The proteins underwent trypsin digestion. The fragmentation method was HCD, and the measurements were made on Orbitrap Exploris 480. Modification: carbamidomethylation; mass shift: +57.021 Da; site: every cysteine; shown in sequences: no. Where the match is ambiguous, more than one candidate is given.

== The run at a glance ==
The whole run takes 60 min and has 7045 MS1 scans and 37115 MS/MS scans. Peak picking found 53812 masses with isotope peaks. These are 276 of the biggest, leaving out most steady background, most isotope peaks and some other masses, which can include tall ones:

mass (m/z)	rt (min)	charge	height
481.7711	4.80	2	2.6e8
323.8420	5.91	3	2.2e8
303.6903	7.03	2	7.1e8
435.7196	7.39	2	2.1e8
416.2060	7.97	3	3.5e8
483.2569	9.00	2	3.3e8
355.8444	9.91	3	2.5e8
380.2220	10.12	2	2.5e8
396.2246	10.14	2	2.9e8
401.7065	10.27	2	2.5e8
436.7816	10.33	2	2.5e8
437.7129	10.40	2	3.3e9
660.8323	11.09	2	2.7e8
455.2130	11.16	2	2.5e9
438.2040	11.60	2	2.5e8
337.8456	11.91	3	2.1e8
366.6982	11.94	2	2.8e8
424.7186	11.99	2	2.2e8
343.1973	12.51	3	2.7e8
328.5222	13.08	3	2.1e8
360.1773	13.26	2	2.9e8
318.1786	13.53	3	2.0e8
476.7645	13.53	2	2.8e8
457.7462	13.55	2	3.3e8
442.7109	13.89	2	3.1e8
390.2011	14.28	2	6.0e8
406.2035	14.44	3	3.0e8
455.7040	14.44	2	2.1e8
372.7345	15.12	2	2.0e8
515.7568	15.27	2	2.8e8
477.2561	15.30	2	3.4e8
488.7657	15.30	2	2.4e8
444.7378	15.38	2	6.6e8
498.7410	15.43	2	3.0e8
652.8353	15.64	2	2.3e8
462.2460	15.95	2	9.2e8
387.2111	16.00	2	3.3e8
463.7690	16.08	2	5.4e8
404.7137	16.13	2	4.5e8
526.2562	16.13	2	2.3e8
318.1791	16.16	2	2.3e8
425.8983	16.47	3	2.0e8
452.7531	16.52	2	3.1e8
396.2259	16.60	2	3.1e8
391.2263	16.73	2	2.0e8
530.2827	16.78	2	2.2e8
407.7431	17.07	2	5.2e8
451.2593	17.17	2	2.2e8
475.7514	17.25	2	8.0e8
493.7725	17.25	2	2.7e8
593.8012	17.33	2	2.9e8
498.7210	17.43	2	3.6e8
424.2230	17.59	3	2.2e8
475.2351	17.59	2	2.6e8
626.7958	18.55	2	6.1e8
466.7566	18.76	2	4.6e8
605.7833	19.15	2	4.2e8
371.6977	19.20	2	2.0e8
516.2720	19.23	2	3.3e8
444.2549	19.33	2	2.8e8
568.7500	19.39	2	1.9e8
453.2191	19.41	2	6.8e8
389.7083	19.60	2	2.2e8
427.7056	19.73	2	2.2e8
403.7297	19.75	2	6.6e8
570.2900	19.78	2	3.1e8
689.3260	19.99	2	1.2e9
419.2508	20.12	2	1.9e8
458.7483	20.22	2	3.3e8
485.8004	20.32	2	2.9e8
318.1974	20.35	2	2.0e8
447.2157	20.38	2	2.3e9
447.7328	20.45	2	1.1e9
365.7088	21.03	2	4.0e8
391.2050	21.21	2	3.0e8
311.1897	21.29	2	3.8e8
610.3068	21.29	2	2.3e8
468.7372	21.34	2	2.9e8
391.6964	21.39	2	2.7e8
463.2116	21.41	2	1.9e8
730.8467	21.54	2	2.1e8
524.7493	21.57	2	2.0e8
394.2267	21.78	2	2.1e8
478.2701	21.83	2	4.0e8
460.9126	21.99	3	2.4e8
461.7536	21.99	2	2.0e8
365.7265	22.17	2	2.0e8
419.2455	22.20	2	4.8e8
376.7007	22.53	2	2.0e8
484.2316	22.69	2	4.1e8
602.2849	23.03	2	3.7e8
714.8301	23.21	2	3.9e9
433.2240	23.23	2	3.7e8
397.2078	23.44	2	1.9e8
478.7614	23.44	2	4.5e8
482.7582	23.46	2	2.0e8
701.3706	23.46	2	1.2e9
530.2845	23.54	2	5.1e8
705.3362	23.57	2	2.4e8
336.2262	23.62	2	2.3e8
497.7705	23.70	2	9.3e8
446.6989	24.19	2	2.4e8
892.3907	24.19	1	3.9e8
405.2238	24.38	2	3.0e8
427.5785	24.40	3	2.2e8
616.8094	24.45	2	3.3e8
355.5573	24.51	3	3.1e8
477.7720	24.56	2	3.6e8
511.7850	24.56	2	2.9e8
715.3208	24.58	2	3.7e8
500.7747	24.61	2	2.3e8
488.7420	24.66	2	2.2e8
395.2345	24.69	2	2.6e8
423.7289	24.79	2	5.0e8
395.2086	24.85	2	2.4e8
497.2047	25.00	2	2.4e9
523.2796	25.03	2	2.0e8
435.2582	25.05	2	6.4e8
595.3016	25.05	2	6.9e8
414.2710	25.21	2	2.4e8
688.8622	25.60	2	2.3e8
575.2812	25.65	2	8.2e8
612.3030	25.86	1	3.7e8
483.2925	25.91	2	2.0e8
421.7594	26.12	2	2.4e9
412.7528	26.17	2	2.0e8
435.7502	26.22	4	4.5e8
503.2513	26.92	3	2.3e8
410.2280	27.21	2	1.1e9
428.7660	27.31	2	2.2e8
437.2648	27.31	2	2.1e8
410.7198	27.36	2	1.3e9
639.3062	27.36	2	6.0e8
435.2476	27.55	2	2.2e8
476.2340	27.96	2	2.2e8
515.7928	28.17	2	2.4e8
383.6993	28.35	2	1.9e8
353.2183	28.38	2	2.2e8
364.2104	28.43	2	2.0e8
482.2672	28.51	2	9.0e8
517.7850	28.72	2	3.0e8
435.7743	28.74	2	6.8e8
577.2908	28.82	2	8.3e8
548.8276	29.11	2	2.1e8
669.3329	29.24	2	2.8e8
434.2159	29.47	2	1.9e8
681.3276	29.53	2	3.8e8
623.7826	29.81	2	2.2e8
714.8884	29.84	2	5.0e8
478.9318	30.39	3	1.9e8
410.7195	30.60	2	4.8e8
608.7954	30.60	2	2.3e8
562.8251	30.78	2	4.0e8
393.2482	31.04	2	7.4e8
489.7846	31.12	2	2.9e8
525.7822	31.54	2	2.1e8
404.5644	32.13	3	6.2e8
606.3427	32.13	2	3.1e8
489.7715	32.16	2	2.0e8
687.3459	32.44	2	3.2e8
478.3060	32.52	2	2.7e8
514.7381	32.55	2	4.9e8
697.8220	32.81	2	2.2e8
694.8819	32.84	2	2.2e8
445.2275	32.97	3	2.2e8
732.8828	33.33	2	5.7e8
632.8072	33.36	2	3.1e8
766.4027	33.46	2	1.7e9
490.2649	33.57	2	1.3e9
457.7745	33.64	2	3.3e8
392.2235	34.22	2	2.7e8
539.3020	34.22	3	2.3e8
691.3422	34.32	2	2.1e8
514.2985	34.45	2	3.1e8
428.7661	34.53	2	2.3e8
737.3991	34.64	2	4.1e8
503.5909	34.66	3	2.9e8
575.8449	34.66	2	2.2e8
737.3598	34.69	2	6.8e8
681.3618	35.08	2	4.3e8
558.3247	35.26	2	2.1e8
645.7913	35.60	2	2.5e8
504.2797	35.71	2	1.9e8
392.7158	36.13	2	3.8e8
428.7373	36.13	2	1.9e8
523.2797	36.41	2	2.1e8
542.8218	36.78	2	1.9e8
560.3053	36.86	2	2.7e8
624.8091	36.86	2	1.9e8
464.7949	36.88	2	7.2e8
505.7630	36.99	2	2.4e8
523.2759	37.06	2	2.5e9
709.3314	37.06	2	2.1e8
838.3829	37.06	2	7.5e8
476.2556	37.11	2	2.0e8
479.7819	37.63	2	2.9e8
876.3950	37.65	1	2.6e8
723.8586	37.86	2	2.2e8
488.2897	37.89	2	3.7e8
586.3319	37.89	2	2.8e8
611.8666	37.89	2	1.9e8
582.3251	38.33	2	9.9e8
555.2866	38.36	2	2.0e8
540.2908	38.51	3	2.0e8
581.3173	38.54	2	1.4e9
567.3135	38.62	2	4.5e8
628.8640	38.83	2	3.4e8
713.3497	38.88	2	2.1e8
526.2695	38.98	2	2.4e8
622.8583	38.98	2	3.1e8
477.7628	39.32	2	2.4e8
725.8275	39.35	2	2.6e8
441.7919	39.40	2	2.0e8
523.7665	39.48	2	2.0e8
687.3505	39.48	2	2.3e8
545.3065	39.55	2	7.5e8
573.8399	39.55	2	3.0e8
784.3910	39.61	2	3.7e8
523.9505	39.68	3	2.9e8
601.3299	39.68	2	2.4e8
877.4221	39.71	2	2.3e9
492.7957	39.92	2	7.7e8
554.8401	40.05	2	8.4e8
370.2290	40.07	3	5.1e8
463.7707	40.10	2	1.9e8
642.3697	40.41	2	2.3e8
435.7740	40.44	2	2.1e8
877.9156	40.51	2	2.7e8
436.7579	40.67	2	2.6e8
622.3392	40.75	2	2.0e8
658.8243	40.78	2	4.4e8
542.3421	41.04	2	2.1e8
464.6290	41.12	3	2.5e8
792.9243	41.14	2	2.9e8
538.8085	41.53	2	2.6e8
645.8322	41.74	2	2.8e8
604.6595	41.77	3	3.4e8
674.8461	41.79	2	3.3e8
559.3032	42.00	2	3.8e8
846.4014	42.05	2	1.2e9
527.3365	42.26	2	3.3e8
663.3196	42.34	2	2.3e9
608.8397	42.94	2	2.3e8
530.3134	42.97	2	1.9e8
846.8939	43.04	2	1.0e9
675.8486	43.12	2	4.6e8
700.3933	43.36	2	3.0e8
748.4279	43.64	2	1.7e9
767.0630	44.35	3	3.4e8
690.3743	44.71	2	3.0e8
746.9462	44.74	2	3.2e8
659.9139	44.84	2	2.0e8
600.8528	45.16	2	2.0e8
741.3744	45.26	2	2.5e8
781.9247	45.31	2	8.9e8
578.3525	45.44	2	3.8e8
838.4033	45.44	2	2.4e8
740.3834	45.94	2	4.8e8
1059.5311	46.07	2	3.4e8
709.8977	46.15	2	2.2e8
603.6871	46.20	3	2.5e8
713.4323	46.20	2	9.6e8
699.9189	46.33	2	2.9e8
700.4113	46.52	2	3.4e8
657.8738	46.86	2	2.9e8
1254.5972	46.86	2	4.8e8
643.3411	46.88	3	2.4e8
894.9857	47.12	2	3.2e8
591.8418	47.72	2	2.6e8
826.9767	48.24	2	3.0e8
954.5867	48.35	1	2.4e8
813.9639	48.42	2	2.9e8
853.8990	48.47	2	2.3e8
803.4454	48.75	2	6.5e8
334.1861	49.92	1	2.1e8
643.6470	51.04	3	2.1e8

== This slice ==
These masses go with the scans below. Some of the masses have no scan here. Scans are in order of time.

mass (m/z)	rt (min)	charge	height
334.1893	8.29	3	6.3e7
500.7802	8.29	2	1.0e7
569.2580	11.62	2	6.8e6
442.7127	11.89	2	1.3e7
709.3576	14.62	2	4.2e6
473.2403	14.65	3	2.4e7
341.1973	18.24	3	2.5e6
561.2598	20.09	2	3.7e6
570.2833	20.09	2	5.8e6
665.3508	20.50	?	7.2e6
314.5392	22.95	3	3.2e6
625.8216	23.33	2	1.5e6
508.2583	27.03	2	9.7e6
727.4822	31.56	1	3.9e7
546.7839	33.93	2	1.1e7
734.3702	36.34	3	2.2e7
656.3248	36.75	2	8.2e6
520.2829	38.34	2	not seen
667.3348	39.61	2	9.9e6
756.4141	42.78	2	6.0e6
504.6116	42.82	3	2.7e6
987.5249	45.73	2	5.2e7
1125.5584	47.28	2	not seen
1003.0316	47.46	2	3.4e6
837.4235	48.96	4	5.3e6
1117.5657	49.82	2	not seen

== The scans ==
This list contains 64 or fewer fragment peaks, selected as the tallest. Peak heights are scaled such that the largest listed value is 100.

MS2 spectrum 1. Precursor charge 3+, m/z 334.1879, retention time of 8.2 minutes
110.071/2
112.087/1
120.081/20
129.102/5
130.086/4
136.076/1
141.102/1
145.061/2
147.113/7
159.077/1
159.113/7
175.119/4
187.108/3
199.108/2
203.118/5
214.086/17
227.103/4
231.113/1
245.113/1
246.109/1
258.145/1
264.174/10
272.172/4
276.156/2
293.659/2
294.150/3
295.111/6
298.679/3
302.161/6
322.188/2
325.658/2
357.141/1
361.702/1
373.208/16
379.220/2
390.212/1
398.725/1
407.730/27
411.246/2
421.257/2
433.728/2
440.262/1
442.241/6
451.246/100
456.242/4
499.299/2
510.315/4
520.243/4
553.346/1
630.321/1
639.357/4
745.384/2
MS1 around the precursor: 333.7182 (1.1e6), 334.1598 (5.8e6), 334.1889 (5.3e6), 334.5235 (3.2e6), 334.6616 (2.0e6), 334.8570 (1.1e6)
Top candidate: VSGTEVRPR [high, 99%]
Marked peaks: 451.246 = y8^2+, 407.730 = y7^2+, 264.174 = y4^2+, 159.113 = a2, 442.241 = y8-H2O^2+, 175.119 = y1, 272.172 = y2, 510.315 = y4-NH3, 639.357 = y5-NH3, 187.108 = b2, 411.246 = y3-NH3, 379.220 = y6^2+, 145.061 = internal SG, 398.725 = y7-H2O^2+, 112.087 = immonium R-NH3, 246.109 = internal SGT, 159.077 = internal GT

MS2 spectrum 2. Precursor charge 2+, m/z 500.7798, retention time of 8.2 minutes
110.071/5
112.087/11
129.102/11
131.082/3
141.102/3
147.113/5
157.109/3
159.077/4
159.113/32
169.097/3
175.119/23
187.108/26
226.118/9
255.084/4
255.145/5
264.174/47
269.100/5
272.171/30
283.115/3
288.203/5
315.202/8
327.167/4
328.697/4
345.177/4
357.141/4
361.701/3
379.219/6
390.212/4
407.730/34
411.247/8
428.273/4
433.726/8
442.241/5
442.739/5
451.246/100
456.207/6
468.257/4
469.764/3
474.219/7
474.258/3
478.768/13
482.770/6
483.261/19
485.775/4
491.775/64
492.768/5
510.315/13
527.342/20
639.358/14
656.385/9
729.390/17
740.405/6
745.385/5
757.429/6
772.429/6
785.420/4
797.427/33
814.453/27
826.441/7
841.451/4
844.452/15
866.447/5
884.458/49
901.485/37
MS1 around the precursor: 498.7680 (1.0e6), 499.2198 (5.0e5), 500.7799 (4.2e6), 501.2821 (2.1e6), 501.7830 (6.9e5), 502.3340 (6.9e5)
The same neutral mass as scan 1, at another charge and at about the same time. Shared peaks include that scan's b2, y1, y2, y4^2+, y6^2+, y7^2+ and y8^2+.
Top candidate: VSGTEVRPR [high, 99%]
Marked peaks: 451.246 = y8^2+, 491.775 = prec-H2O^2+, 884.458 = y8-NH3, 264.174 = y4^2+, 901.485 = y8, 407.730 = y7^2+, 797.427 = y7-NH3, 159.113 = a2, 272.171 = y2, 814.453 = y7, 187.108 = b2, 175.119 = y1, 527.342 = y4, 729.390 = b7, 639.358 = y5-NH3, 510.315 = y4-NH3, 112.087 = immonium R-NH3, 656.385 = y5, 226.118 = b3-H2O, 411.247 = y3-NH3, 474.219 = b5, 826.441 = b8, 379.219 = y6^2+, 740.405 = y6-NH3, 757.429 = y6, 456.207 = b5-H2O, 442.739 = y8-H2O^2+ isotope, 255.145 = y2-NH3, 442.241 = y8-H2O^2+, 345.177 = b4, 327.167 = b4-H2O, 428.273 = y3, 159.077 = internal GT, 328.697 = y5^2+, 157.109 = y1-H2O, 131.082 = internal GT-CO, 169.097 = b2-H2O

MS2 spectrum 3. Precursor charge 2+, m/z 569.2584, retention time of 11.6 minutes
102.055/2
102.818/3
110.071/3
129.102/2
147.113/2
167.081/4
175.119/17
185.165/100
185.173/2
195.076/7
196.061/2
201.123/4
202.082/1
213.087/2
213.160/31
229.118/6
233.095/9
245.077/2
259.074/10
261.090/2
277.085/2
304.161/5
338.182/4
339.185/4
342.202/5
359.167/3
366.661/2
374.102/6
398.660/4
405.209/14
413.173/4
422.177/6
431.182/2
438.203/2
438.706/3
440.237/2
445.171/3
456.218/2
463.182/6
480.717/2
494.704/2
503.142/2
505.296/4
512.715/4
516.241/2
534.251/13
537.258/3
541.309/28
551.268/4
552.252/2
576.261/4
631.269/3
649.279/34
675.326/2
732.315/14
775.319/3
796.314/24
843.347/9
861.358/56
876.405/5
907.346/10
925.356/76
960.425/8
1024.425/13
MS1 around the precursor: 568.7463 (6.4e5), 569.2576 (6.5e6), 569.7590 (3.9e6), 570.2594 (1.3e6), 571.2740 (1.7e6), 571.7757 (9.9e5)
Top candidate: LVEM[Oxidation]DETER [high, 99%]
Marked peaks: 185.165 = a2, 925.356 = y7, 861.358 = y7-CH4SO, 649.279 = y5, 213.160 = b2, 796.314 = y6, 175.119 = y1, 405.209 = y3, 732.315 = y6-CH4SO, 1024.425 = y8, 534.251 = y4, 259.074 = internal EM[Oxidation]-H2O, 907.346 = y7-H2O, 960.425 = y8-CH4SO, 229.118 = internal VE, 463.182 = y7^2+, 342.202 = b3, 304.161 = y2, 201.123 = internal VE-CO, 398.660 = y6^2+, 512.715 = y8^2+, 631.269 = y5-H2O, 537.258 = prec-CH4SO^2+, 102.055 = immonium E, 277.085 = internal EM[Oxidation], 245.077 = internal DE, 431.182 = y7-CH4SO^2+, 516.241 = y4-H2O, 480.717 = y8-CH4SO^2+, 366.661 = y6-CH4SO^2+

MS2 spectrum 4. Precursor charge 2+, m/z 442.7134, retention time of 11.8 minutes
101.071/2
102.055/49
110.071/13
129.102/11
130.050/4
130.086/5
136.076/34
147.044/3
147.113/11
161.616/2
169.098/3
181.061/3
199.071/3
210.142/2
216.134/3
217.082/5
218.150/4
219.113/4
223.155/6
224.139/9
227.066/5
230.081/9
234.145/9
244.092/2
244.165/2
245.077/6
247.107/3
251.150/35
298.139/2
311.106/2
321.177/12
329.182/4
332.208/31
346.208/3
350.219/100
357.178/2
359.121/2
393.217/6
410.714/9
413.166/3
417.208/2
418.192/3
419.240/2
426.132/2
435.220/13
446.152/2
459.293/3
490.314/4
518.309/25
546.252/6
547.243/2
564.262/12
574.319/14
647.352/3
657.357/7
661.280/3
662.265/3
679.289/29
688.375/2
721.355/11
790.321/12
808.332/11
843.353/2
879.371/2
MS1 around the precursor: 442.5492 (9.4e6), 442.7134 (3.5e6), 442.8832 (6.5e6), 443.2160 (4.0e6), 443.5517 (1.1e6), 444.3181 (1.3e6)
Top candidate: YM[Oxidation]DKPSK [high, 99%]
Marked peaks: 136.076 = immonium Y, 574.319 = y5, 129.102 = y1-H2O, 147.113 = y1, 721.355 = y6, 234.145 = y2, 410.714 = prec-CH4SO^2+, 657.357 = y6-CH4SO, 130.086 = y1-NH3, 459.293 = y4, 247.107 = b2-CH4SO, 216.134 = y2-H2O, 311.106 = b2, 426.132 = b3
Likely co-fragmented peptide: HLVPAEDENSSK (3+), giving 251.150 = b2, 321.177 = y3, 350.219 = b3, 435.220 = y4, 518.309 = b5, 564.262 = y5, 647.352 = b6, 679.289 = y6, 808.332 = y7, 879.371 = y8

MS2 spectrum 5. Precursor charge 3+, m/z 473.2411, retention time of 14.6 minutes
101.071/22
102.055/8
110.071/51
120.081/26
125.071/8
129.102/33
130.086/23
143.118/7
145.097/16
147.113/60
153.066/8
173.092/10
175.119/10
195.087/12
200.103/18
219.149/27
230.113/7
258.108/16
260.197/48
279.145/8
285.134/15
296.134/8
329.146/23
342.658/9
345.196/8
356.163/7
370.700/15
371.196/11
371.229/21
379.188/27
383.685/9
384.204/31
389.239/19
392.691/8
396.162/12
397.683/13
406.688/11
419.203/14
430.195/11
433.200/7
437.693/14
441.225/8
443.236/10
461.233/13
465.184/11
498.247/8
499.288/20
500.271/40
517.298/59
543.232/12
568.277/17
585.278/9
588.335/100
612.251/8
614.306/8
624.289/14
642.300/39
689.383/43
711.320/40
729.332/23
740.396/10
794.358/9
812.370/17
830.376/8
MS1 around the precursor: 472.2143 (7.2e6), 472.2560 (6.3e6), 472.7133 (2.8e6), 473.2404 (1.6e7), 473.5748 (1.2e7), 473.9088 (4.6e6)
Top candidate: VFHGGSGSTAQEIK [high, 99%]
Marked peaks: 588.335 = y5, 147.113 = y1, 517.298 = y4, 110.071 = immonium H, 260.197 = y2, 689.383 = y6, 500.271 = y4-NH3, 711.320 = b8-H2O, 642.300 = b7, 129.102 = y1-H2O, 384.204 = b3, 219.149 = a2, 120.081 = immonium F, 130.086 = y1-NH3, 729.332 = b8, 329.146 = internal AQE, 101.071 = immonium Q, 371.229 = y3-H2O, 499.288 = y4-H2O, 389.239 = y3, 200.103 = internal AQ, 812.370 = b9-H2O, 145.097 = internal TA-CO, 258.108 = internal QE, 285.134 = internal FH, 624.289 = b7-H2O, 195.087 = internal HG, 430.195 = internal TAQE, 406.688 = b9-H2O^2+, 173.092 = internal TA, 585.278 = b6, 498.247 = b5, 345.196 = y6^2+, 441.225 = b4, 614.306 = a7, 830.376 = b9, 102.055 = immonium E, 230.113 = internal QE-CO, 356.163 = b8-H2O^2+

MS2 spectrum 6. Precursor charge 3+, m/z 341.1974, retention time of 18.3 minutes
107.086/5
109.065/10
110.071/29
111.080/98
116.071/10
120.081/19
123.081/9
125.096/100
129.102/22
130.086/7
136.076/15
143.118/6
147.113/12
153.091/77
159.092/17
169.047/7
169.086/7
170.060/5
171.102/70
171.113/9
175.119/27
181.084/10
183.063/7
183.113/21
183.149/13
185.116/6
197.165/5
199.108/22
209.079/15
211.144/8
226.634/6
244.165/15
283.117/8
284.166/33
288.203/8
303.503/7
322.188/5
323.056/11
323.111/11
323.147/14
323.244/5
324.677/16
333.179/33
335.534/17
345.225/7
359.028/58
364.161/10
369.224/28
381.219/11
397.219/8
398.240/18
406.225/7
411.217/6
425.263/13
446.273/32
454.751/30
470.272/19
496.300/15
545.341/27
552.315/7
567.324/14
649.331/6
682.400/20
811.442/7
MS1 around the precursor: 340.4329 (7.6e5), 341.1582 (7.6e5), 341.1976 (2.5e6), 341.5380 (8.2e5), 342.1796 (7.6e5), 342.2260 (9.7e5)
Top candidate: LPEHVTVAR [high, 99%]
Marked peaks: 446.273 = y4, 454.751 = y8^2+, 110.071 = immonium H, 175.119 = y1, 545.341 = y5, 682.400 = y6, 183.149 = a2, 397.219 = y7-H2O^2+, 211.144 = b2, 811.442 = y7, 345.225 = y3, 406.225 = y7^2+, 303.503 = y8^3+

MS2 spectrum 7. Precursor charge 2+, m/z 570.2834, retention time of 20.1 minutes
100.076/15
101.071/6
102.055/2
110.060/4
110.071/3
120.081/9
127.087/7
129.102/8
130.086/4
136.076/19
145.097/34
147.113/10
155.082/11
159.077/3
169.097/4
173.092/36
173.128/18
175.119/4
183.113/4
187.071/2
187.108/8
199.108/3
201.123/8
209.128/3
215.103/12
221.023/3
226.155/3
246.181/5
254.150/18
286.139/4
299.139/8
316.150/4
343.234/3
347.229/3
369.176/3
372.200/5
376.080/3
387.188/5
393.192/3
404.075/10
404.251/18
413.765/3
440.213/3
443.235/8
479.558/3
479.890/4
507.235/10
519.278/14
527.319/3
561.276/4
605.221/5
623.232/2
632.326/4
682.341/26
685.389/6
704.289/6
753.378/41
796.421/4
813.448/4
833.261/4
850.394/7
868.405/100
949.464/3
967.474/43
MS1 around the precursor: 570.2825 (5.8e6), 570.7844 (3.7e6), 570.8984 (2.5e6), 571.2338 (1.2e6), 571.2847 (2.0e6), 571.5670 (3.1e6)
Top candidate: ATVDAYDGTVK [high, 99%]
Marked peaks: 868.405 = y8, 967.474 = y9, 753.378 = y7, 173.092 = b2, 145.097 = a2, 682.341 = y6, 136.076 = immonium Y, 254.150 = b3-H2O, 404.251 = y4, 173.128 = internal TV-CO, 519.278 = y5, 215.103 = internal VD, 155.082 = b2-H2O, 147.113 = y1, 129.102 = y1-H2O, 187.108 = internal VD-CO, 201.123 = internal TV, 850.394 = y8-H2O, 246.181 = y2, 387.188 = b4, 183.113 = internal TV-H2O, 316.150 = internal TVD, 130.086 = y1-NH3, 286.139 = internal VDA, 561.276 = prec-H2O^2+, 949.464 = y9-H2O, 159.077 = internal GT, 369.176 = b4-H2O, 347.229 = y3, 440.213 = b5-H2O, 187.071 = internal DA
Likely co-fragmented peptide: YYQGTPSPVK (2+), giving 343.234 = y3, 527.319 = y5, 685.389 = y7, 813.448 = y8

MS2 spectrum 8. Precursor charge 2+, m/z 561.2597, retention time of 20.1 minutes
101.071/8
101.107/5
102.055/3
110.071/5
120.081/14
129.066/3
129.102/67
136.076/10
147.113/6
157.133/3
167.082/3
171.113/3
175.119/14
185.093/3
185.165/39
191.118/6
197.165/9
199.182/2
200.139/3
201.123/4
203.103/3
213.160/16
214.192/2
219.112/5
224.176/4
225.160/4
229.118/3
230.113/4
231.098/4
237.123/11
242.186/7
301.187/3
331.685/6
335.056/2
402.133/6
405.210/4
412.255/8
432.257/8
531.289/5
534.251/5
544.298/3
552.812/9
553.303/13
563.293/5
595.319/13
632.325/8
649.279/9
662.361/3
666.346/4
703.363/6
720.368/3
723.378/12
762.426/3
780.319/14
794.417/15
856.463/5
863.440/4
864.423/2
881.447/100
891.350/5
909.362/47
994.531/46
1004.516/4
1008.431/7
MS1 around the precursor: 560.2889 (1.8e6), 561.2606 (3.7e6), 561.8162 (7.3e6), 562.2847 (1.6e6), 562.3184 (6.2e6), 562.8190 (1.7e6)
Against scan 3, this peptide measures about 16.00 Da lighter. The peaks in common include that scan's b2, y1, y3, y4 and y5. Moved by the same mass: scan 3's y6 to 780.319, y7 to 909.362, y8 to 1008.431.
Top candidate: LVEMDETER [high, 99%]
Marked peaks: 909.362 = y7, 185.165 = a2, 213.160 = b2, 175.119 = y1, 780.319 = y6, 649.279 = y5, 1008.431 = y8, 534.251 = y4, 891.350 = y7-H2O, 405.210 = y3, 102.055 = immonium E

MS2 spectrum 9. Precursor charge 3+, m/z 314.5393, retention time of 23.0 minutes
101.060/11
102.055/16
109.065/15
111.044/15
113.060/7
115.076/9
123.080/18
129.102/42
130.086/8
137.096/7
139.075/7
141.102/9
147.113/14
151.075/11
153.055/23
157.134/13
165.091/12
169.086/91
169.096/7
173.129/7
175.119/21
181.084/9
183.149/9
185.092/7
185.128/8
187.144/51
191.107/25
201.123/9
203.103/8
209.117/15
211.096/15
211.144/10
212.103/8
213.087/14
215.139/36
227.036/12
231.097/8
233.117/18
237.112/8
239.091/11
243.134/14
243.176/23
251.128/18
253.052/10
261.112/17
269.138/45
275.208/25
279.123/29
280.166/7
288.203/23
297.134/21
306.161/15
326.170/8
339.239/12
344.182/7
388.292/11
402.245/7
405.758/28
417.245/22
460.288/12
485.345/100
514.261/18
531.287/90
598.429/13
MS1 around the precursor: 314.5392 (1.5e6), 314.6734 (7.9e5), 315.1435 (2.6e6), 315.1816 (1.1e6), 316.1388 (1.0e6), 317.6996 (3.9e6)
Top candidate: LETLPLKK [high, 99%]
Marked peaks: 485.345 = y4, 129.102 = y1-H2O, 215.139 = a2, 405.758 = y7-H2O^2+, 275.208 = y2, 243.176 = y4^2+, 102.055 = immonium E, 147.113 = y1, 243.134 = b2, 598.429 = y5, 339.239 = internal PLK, 388.292 = y3, 130.086 = y1-NH3, 326.170 = b3-H2O, 344.182 = b3

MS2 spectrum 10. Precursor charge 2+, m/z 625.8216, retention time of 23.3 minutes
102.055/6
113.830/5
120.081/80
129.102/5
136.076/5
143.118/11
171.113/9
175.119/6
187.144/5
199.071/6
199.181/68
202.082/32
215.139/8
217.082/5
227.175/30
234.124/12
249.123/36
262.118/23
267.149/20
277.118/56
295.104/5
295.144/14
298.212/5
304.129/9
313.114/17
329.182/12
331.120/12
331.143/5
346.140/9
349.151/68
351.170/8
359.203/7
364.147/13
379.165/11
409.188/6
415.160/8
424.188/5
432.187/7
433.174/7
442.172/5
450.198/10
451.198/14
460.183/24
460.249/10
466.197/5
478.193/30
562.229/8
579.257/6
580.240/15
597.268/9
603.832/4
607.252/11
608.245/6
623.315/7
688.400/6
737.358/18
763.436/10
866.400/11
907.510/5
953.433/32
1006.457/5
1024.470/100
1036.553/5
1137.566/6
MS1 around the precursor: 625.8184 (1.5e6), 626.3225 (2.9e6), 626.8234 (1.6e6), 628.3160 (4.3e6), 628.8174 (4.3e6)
Top candidate: LIASENYTSPR [high, 99%]
Marked peaks: 1024.470 = y9, 199.181 = a2, 953.433 = y8, 227.175 = b2, 737.358 = y6, 866.400 = y7, 460.249 = y4, 623.315 = y5, 359.203 = y3, 102.055 = immonium E, 175.119 = y1, 298.212 = b3, 136.076 = immonium Y, 1006.457 = y9-H2O

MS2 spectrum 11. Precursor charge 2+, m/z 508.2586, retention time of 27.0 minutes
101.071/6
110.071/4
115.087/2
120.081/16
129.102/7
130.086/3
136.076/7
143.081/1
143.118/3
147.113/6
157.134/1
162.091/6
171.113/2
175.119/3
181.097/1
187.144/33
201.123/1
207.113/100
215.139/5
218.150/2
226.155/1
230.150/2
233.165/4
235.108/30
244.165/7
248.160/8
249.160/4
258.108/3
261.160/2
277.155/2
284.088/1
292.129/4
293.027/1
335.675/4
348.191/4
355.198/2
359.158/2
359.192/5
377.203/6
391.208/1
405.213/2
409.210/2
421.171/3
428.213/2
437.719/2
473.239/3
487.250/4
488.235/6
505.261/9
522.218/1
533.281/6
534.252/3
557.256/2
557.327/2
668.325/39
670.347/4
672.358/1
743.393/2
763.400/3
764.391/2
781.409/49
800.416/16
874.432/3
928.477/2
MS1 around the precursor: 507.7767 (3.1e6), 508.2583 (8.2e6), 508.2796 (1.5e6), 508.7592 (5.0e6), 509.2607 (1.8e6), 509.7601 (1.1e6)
Top candidate: SFLYQETK [high, 99%]
Marked peaks: 207.113 = a2, 781.409 = y6, 668.325 = y5, 235.108 = b2, 120.081 = immonium F, 505.261 = y4, 248.160 = y2, 136.076 = immonium Y, 129.102 = y1-H2O, 488.235 = y4-NH3, 147.113 = y1, 101.071 = immonium Q, 377.203 = y3, 359.192 = y3-H2O, 292.129 = internal YQ, 249.160 = internal LY-CO, 487.250 = y4-H2O, 348.191 = b3, 233.165 = internal FL-CO, 130.086 = y1-NH3, 421.171 = internal YQE, 258.108 = internal QE, 534.252 = internal LYQE, 763.400 = y6-H2O, 359.158 = internal QET, 277.155 = internal LY, 405.213 = internal LYQ, 261.160 = internal FL, 928.477 = y7, 230.150 = y2-H2O, 391.208 = y6^2+, 522.218 = internal YQET

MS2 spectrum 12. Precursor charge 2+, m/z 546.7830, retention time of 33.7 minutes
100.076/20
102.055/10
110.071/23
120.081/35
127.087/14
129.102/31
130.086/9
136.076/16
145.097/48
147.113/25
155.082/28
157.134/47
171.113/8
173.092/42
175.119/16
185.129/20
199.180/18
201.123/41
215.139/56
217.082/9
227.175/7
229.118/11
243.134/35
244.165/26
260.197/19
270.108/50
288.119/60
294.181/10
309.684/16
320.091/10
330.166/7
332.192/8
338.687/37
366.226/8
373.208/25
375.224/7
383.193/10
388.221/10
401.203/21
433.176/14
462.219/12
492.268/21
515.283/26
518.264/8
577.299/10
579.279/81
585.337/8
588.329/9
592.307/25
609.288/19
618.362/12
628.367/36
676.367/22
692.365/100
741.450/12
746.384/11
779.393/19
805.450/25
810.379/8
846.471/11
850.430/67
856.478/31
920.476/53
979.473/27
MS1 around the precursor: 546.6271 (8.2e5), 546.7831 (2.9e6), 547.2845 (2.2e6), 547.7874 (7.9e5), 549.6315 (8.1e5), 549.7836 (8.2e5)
Top candidate: ATDILGM[Oxidation]DIK [high, 99%]
Marked peaks: 692.365 = y6, 579.279 = y5, 288.119 = b3, 920.476 = y8, 270.108 = b3-H2O, 145.097 = a2, 173.092 = b2, 628.367 = y6-CH4SO, 129.102 = y1-H2O, 856.478 = y8-CH4SO, 155.082 = b2-H2O, 515.283 = y5-CH4SO, 373.208 = a4, 805.450 = y7, 147.113 = y1, 401.203 = b4, 260.197 = y2, 433.176 = internal LGM[Oxidation]D, 741.450 = y7-CH4SO, 383.193 = b4-H2O, 320.091 = internal GM[Oxidation]D, 130.086 = y1-NH3, 330.166 = internal TDI, 375.224 = y3

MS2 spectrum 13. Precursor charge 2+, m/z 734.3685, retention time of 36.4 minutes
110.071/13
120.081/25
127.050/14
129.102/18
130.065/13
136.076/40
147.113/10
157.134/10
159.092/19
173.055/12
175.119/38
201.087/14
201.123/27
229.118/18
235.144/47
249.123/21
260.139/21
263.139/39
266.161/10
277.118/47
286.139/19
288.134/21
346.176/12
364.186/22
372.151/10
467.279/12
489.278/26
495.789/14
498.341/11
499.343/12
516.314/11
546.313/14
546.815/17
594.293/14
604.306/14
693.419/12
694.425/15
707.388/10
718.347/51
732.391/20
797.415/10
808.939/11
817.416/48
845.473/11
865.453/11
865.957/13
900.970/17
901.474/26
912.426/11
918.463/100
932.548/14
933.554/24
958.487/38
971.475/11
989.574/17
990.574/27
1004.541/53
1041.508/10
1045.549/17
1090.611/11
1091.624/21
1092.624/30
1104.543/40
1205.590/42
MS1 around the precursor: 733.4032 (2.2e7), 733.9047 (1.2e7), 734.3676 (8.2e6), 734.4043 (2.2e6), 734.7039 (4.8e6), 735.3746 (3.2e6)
Top candidate: VYTWTVNDAATAR [high, 99%]
Marked peaks: 918.463 = y9, 718.347 = y7, 817.416 = y8, 235.144 = a2, 1205.590 = y11, 136.076 = immonium Y, 1104.543 = y10, 263.139 = b2, 175.119 = y1, 489.278 = y5, 364.186 = b3, 159.092 = immonium W, 594.293 = y11-H2O^2+, 604.306 = y6, 346.176 = b3-H2O, 372.151 = internal NDAA

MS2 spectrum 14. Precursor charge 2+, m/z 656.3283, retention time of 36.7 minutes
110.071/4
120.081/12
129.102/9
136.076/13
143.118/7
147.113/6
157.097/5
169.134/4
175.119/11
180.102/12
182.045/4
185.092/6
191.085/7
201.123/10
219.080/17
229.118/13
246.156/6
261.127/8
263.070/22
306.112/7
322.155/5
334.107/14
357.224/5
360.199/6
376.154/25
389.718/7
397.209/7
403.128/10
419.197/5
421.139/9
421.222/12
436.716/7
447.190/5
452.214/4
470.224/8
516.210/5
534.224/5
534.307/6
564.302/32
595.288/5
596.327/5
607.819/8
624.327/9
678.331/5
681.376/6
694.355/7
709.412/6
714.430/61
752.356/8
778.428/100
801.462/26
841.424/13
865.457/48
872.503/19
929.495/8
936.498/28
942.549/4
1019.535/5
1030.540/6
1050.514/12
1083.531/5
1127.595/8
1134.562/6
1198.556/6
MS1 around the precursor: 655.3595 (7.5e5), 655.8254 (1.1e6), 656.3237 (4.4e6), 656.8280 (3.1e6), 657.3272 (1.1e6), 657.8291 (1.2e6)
Top candidate: IDM[Oxidation]ASPFIVM[Oxidation]R [high, 99%]
Marked peaks: 778.428 = y6, 714.430 = y6-CH4SO, 865.457 = y7, 936.498 = y8, 801.462 = y7-CH4SO, 376.154 = b3, 872.503 = y8-CH4SO, 334.107 = internal DM[Oxidation]A, 229.118 = b2, 120.081 = immonium F, 421.222 = y3, 175.119 = y1, 201.123 = a2, 624.327 = prec-CH4SO^2+, 421.139 = internal DM[Oxidation]AS, 470.224 = b5-CH4SO, 306.112 = internal M[Oxidation]AS, 389.718 = y6^2+, 1198.556 = y10, 534.307 = y4, 1134.562 = y10-CH4SO, 681.376 = y5, 322.155 = y2, 419.197 = a4, 357.224 = y3-CH4SO, 534.224 = b5, 516.210 = b5-H2O, 1083.531 = y9, 447.190 = b4, 1019.535 = y9-CH4SO

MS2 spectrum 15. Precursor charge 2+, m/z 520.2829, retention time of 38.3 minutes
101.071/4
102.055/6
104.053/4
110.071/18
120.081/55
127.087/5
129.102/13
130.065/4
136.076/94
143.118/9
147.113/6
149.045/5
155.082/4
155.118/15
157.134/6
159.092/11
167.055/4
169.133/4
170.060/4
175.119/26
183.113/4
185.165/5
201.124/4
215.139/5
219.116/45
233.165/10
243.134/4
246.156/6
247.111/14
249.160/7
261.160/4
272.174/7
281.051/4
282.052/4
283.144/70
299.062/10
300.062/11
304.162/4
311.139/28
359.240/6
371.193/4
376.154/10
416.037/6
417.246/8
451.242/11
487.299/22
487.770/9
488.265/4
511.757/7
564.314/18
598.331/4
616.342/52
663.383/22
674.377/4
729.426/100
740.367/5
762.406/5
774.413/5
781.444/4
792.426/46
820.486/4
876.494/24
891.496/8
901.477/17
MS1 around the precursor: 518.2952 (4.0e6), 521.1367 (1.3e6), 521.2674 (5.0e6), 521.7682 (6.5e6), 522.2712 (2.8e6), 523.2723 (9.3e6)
Top candidate: YFIEQIAR [high, 99%]
Marked peaks: 729.426 = y6, 136.076 = immonium Y, 283.144 = a2, 120.081 = immonium F, 616.342 = y5, 311.139 = b2, 175.119 = y1, 876.494 = y7, 487.299 = y4, 233.165 = internal FI-CO, 102.055 = immonium E, 246.156 = y2, 359.240 = y3, 215.139 = internal IE-CO, 243.134 = internal IE, 261.160 = internal FI, 101.071 = immonium Q, 598.331 = y5-H2O, 371.193 = internal IEQ

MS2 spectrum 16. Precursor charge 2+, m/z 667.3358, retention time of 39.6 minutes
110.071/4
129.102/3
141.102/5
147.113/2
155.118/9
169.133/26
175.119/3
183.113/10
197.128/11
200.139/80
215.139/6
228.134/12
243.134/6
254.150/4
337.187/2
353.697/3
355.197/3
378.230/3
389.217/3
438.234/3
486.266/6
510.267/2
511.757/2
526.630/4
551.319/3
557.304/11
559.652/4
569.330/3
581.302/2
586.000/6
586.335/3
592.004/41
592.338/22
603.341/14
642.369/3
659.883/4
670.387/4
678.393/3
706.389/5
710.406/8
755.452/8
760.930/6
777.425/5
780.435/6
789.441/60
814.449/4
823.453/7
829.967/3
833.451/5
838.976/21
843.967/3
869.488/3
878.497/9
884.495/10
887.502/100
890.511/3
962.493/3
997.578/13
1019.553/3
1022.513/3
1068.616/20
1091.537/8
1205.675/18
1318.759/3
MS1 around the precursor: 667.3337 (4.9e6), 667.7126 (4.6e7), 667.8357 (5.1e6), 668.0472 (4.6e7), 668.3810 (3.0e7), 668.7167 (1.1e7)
Top candidate: IEEEYLPGLDR [fairly high, 90%]
Marked peaks: 557.304 = y5, 1091.537 = y9, 215.139 = a2, 243.134 = b2, 833.451 = y7, 670.387 = y6, 175.119 = y1, 962.493 = y8
Likely co-fragmented peptide: NIPVGTTIHAIELRPGGGAK (3+), giving 147.113 = y1, 228.134 = b2, 389.217 = y5, 486.266 = y6, 642.369 = y7, 755.452 = y8, 884.495 = y9, 997.578 = y10, 1068.616 = y11, 1205.675 = y12, 1318.759 = y13

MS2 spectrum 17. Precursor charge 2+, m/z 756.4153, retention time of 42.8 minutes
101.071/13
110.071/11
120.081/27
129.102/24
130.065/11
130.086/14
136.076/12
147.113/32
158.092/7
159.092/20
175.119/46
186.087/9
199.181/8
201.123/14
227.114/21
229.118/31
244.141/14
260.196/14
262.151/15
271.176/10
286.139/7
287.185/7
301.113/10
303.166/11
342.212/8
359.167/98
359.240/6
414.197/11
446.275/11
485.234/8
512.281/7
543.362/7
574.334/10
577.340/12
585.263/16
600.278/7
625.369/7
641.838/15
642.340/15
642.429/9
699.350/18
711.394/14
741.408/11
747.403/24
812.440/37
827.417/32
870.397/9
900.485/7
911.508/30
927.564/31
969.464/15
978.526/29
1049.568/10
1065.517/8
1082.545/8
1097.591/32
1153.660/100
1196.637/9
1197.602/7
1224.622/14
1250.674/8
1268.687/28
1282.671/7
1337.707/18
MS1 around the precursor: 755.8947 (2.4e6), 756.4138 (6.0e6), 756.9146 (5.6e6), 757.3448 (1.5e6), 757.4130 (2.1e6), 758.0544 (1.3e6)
Top candidate: SRN[Deamidated]PEGDIVLAALR [high, 99%]
Marked peaks: 1153.660 = y11, 359.167 = b3, 175.119 = y1, 927.564 = y9, 229.118 = internal DI, 1268.687 = y12, 747.403 = prec-H2O^2+, 227.114 = b2-NH3, 1337.707 = b13, 585.263 = b5, 969.464 = b9, 244.141 = b2, 201.123 = internal DI-CO, 1224.622 = b12, 271.176 = y2-NH3, 870.397 = b8, 642.429 = y6, 1065.517 = b10-NH3, 485.234 = b9^2+, 1250.674 = y12-H2O, 342.212 = y3-NH3, 1082.545 = b10, 158.092 = y1-NH3, 286.139 = internal GDI, 543.362 = y5, 359.240 = y3

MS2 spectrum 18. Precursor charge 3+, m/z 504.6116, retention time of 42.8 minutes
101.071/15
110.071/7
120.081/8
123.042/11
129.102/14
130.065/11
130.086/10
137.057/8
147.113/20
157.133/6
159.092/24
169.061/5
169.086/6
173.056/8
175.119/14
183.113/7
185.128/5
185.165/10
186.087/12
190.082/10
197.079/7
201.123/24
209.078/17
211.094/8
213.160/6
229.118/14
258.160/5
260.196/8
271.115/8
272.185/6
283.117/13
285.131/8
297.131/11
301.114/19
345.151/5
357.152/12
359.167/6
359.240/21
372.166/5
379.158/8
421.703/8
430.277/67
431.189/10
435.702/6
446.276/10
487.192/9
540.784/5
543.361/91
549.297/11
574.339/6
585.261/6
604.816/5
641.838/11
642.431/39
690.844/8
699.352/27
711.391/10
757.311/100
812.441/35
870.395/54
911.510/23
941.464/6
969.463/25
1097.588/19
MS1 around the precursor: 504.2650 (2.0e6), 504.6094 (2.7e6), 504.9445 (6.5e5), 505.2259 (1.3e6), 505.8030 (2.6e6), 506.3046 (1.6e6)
Same neutral mass as scan 17, at another charge and at about the same time. Shared peaks include scan 17's b3, b5, b8, b9, y1, y3, y5 and y6.
Top candidate: SRN[Deamidated]PEGDIVLAALR [high, 98%]
Marked peaks: 757.311 = b7, 543.361 = y5, 430.277 = y4, 870.395 = b8, 642.431 = y6, 969.463 = b9, 201.123 = internal DI-CO, 359.240 = y3, 175.119 = y1, 229.118 = internal DI, 185.165 = internal IV-CO, 173.056 = internal GD, 379.158 = b7^2+, 435.702 = b8^2+, 585.261 = b5, 213.160 = internal IV, 272.185 = y5^2+, 359.167 = b3, 157.133 = internal LA-CO, 941.464 = a9, 185.128 = internal LA

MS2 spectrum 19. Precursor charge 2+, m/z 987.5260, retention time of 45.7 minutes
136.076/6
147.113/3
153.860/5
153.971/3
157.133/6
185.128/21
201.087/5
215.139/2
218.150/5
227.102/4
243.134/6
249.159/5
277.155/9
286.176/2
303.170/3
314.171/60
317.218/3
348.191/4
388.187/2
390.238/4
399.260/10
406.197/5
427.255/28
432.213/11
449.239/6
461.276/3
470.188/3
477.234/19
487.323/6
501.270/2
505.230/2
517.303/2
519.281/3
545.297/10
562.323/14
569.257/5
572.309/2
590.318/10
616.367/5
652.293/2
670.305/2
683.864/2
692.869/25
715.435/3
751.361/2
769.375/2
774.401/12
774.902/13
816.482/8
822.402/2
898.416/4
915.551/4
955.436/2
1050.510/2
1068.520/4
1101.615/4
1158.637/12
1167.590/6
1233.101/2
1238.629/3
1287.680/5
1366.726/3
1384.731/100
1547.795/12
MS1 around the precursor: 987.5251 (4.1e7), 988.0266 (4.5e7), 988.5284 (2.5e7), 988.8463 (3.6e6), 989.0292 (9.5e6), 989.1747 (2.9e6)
Top candidate: LAELYPEGGEVTVEGLVAK [high, 99%]
Marked peaks: 1384.731 = y14, 314.171 = b3, 427.255 = b4, 692.869 = y14^2+, 185.128 = b2, 477.234 = internal AELY, 562.323 = a5, 774.902 = y15^2+ isotope, 1158.637 = y12, 774.401 = y15^2+, 1547.795 = y15, 399.260 = a4, 590.318 = b5, 277.155 = internal LY, 816.482 = y8, 136.076 = immonium Y, 487.323 = y5, 157.133 = a2, 243.134 = internal EL, 616.367 = y6, 249.159 = internal LY-CO, 201.087 = internal AE, 1287.680 = y13, 218.150 = y2, 569.257 = internal PEGGEV, 406.197 = internal ELY, 915.551 = y9, 227.102 = internal PE, 1101.615 = y11, 470.188 = internal PEGGE, 317.218 = y3, 715.435 = y7, 1366.726 = y14-H2O, 147.113 = y1, 215.139 = internal EL-CO, 388.187 = internal ELY-H2O, 572.309 = b5-H2O, 683.864 = y14-H2O^2+, 286.176 = a3

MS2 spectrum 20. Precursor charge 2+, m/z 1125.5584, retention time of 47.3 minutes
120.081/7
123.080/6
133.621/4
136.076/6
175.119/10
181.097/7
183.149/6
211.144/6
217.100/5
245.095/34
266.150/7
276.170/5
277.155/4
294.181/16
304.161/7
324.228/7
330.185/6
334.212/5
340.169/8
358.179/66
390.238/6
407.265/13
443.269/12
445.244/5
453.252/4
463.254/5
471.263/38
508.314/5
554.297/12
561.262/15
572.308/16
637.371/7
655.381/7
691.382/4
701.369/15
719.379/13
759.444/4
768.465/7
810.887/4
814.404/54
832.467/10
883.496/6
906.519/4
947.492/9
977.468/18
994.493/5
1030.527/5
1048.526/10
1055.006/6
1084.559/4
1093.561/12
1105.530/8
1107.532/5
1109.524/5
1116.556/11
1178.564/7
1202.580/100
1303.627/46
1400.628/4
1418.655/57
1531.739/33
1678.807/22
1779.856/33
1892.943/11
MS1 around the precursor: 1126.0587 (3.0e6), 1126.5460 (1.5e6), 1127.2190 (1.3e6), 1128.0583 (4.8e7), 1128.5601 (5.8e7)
Top candidate: M[Oxidation]PIITFIDTPGAYPGVGAEER [high, 99%]
Marked peaks: 1202.580 = y12, 358.179 = b3, 1418.655 = y14, 814.404 = y8, 1303.627 = y13, 471.263 = b4, 245.095 = b2, 1531.739 = y15, 1779.856 = y17, 1678.807 = y16, 977.468 = y9, 294.181 = b3-CH4SO, 572.308 = b5, 701.369 = b6-H2O, 561.262 = y5, 407.265 = b4-CH4SO, 719.379 = b6, 443.269 = a4, 1093.561 = prec-CH4SO^2+, 554.297 = b5-H2O, 1892.943 = y18, 1116.556 = prec-H2O^2+, 175.119 = y1, 832.467 = b7, 947.492 = b8, 1105.530 = y11, 340.169 = b3-H2O, 120.081 = immonium F, 655.381 = b6-CH4SO, 304.161 = y2, 324.228 = internal PII, 181.097 = b2-CH4SO, 768.465 = b7-CH4SO, 183.149 = internal PI-CO, 330.185 = a3, 211.144 = internal PI, 883.496 = b8-CH4SO, 136.076 = immonium Y, 217.100 = a2, 508.314 = b5-CH4SO, 1030.527 = b9-H2O, 453.252 = b4-H2O, 691.382 = a6

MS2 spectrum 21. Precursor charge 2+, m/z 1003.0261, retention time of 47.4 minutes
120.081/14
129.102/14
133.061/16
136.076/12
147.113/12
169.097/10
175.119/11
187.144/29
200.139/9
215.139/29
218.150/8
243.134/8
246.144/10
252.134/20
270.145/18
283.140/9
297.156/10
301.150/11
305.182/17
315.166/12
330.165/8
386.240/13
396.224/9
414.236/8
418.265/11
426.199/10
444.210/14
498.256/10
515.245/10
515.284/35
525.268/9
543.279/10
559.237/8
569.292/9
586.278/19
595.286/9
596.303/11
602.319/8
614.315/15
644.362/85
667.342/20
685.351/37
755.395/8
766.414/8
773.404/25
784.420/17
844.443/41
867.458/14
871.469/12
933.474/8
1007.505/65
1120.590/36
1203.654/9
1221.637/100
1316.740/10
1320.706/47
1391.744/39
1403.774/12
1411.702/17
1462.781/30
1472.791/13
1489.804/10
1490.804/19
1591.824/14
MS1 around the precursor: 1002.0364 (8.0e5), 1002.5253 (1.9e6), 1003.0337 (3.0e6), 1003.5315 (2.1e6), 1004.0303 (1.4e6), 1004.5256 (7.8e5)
Top candidate: VGGSLEAAVTLYAEPELSAK [high, 99%]
Marked peaks: 1221.637 = y11, 644.362 = y6, 1007.505 = y9, 1320.706 = y12, 844.443 = y8, 1391.744 = y13, 685.351 = b8, 1120.590 = y10, 515.284 = a6, 1462.781 = y14, 215.139 = internal TL, 187.144 = internal TL-CO, 773.404 = y7, 667.342 = b8-H2O, 784.420 = b9, 305.182 = y3, 614.315 = b7, 129.102 = a2, 1591.824 = y15, 867.458 = b10-H2O, 386.240 = a5, 315.166 = internal GGSL, 147.113 = y1, 136.076 = immonium Y, 301.150 = b4, 596.303 = b7-H2O, 418.265 = y4, 543.279 = b6, 498.256 = internal PELSA, 200.139 = y2-H2O, 525.268 = b6-H2O, 396.224 = b5-H2O, 283.140 = b4-H2O, 755.395 = y7-H2O, 243.134 = internal LE, 602.319 = y11-H2O^2+, 330.165 = internal SLE, 414.236 = b5, 218.150 = y2, 766.414 = b9-H2O

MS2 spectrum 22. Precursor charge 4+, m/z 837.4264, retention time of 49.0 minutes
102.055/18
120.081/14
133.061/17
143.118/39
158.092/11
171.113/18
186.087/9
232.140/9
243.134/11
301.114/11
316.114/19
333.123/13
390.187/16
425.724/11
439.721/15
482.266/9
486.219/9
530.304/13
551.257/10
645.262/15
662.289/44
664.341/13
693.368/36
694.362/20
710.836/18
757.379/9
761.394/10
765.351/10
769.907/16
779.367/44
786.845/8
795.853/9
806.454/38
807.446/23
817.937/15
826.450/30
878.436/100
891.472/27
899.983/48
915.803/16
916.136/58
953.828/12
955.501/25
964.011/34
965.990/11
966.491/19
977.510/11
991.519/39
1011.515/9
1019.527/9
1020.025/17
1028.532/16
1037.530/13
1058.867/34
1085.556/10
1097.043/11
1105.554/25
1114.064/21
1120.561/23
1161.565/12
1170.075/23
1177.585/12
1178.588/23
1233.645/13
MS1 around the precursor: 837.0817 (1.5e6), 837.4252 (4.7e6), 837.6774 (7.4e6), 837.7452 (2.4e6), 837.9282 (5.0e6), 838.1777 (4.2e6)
Top candidate: unidentified

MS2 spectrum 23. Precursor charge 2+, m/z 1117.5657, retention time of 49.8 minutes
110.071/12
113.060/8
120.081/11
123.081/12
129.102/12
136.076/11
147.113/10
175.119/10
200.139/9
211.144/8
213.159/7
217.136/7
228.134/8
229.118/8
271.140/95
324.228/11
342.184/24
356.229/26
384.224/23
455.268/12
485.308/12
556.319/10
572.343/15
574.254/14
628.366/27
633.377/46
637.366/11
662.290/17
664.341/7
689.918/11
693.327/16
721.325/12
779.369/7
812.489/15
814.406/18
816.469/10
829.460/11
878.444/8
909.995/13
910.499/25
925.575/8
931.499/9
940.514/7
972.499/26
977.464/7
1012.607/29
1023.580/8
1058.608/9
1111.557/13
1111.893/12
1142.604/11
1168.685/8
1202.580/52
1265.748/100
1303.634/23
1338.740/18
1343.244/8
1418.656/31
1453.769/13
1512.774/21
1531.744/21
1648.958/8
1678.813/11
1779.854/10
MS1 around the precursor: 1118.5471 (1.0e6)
Against scan 20, this peptide measures about 15.99 Da lighter. Shared peaks include that scan's y8, y9, y12, y13, y14, y15, y16 and y17. Shifted by that mass: scan 20's b4 to 455.268, b5 to 556.319, b7 to 816.469, b8 to 931.499.
Top candidate: MPIITFIDTPGAYPGVGAEER [high, 99%]
Marked peaks: 1202.580 = y12, 1418.656 = y14, 342.184 = b3, 1303.634 = y13, 1531.744 = y15, 814.406 = y8, 572.343 = internal PIITF, 455.268 = b4, 120.081 = immonium F, 324.228 = internal PII, 1678.813 = y16, 136.076 = immonium Y, 556.319 = b5, 175.119 = y1, 816.469 = b7, 1779.854 = y17, 931.499 = b8, 228.134 = internal VGA, 977.464 = y9

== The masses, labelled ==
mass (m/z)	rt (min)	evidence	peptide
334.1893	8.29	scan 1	VSGTEVRPR
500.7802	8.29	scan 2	VSGTEVRPR
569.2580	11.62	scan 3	LVEM[Oxidation]DETER
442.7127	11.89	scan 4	YM[Oxidation]DKPSK
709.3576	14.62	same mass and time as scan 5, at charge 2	VFHGGSGSTAQEIK
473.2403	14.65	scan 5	VFHGGSGSTAQEIK
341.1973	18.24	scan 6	LPEHVTVAR
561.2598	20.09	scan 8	LVEMDETER
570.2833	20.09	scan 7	ATVDAYDGTVK
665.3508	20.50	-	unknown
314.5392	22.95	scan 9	LETLPLKK
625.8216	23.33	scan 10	LIASENYTSPR
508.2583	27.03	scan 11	SFLYQETK
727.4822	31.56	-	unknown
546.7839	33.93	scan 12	ATDILGM[Oxidation]DIK
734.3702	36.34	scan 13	VYTWTVNDAATAR
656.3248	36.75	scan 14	IDM[Oxidation]ASPFIVM[Oxidation]R
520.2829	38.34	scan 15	YFIEQIAR
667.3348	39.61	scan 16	IEEEYLPGLDR
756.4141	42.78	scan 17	SRN[Deamidated]PEGDIVLAALR
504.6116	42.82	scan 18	SRN[Deamidated]PEGDIVLAALR
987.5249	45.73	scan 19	LAELYPEGGEVTVEGLVAK
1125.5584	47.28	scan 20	M[Oxidation]PIITFIDTPGAYPGVGAEER
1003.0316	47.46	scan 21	VGGSLEAAVTLYAEPELSAK
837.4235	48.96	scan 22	unknown
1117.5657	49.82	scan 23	MPIITFIDTPGAYPGVGAEER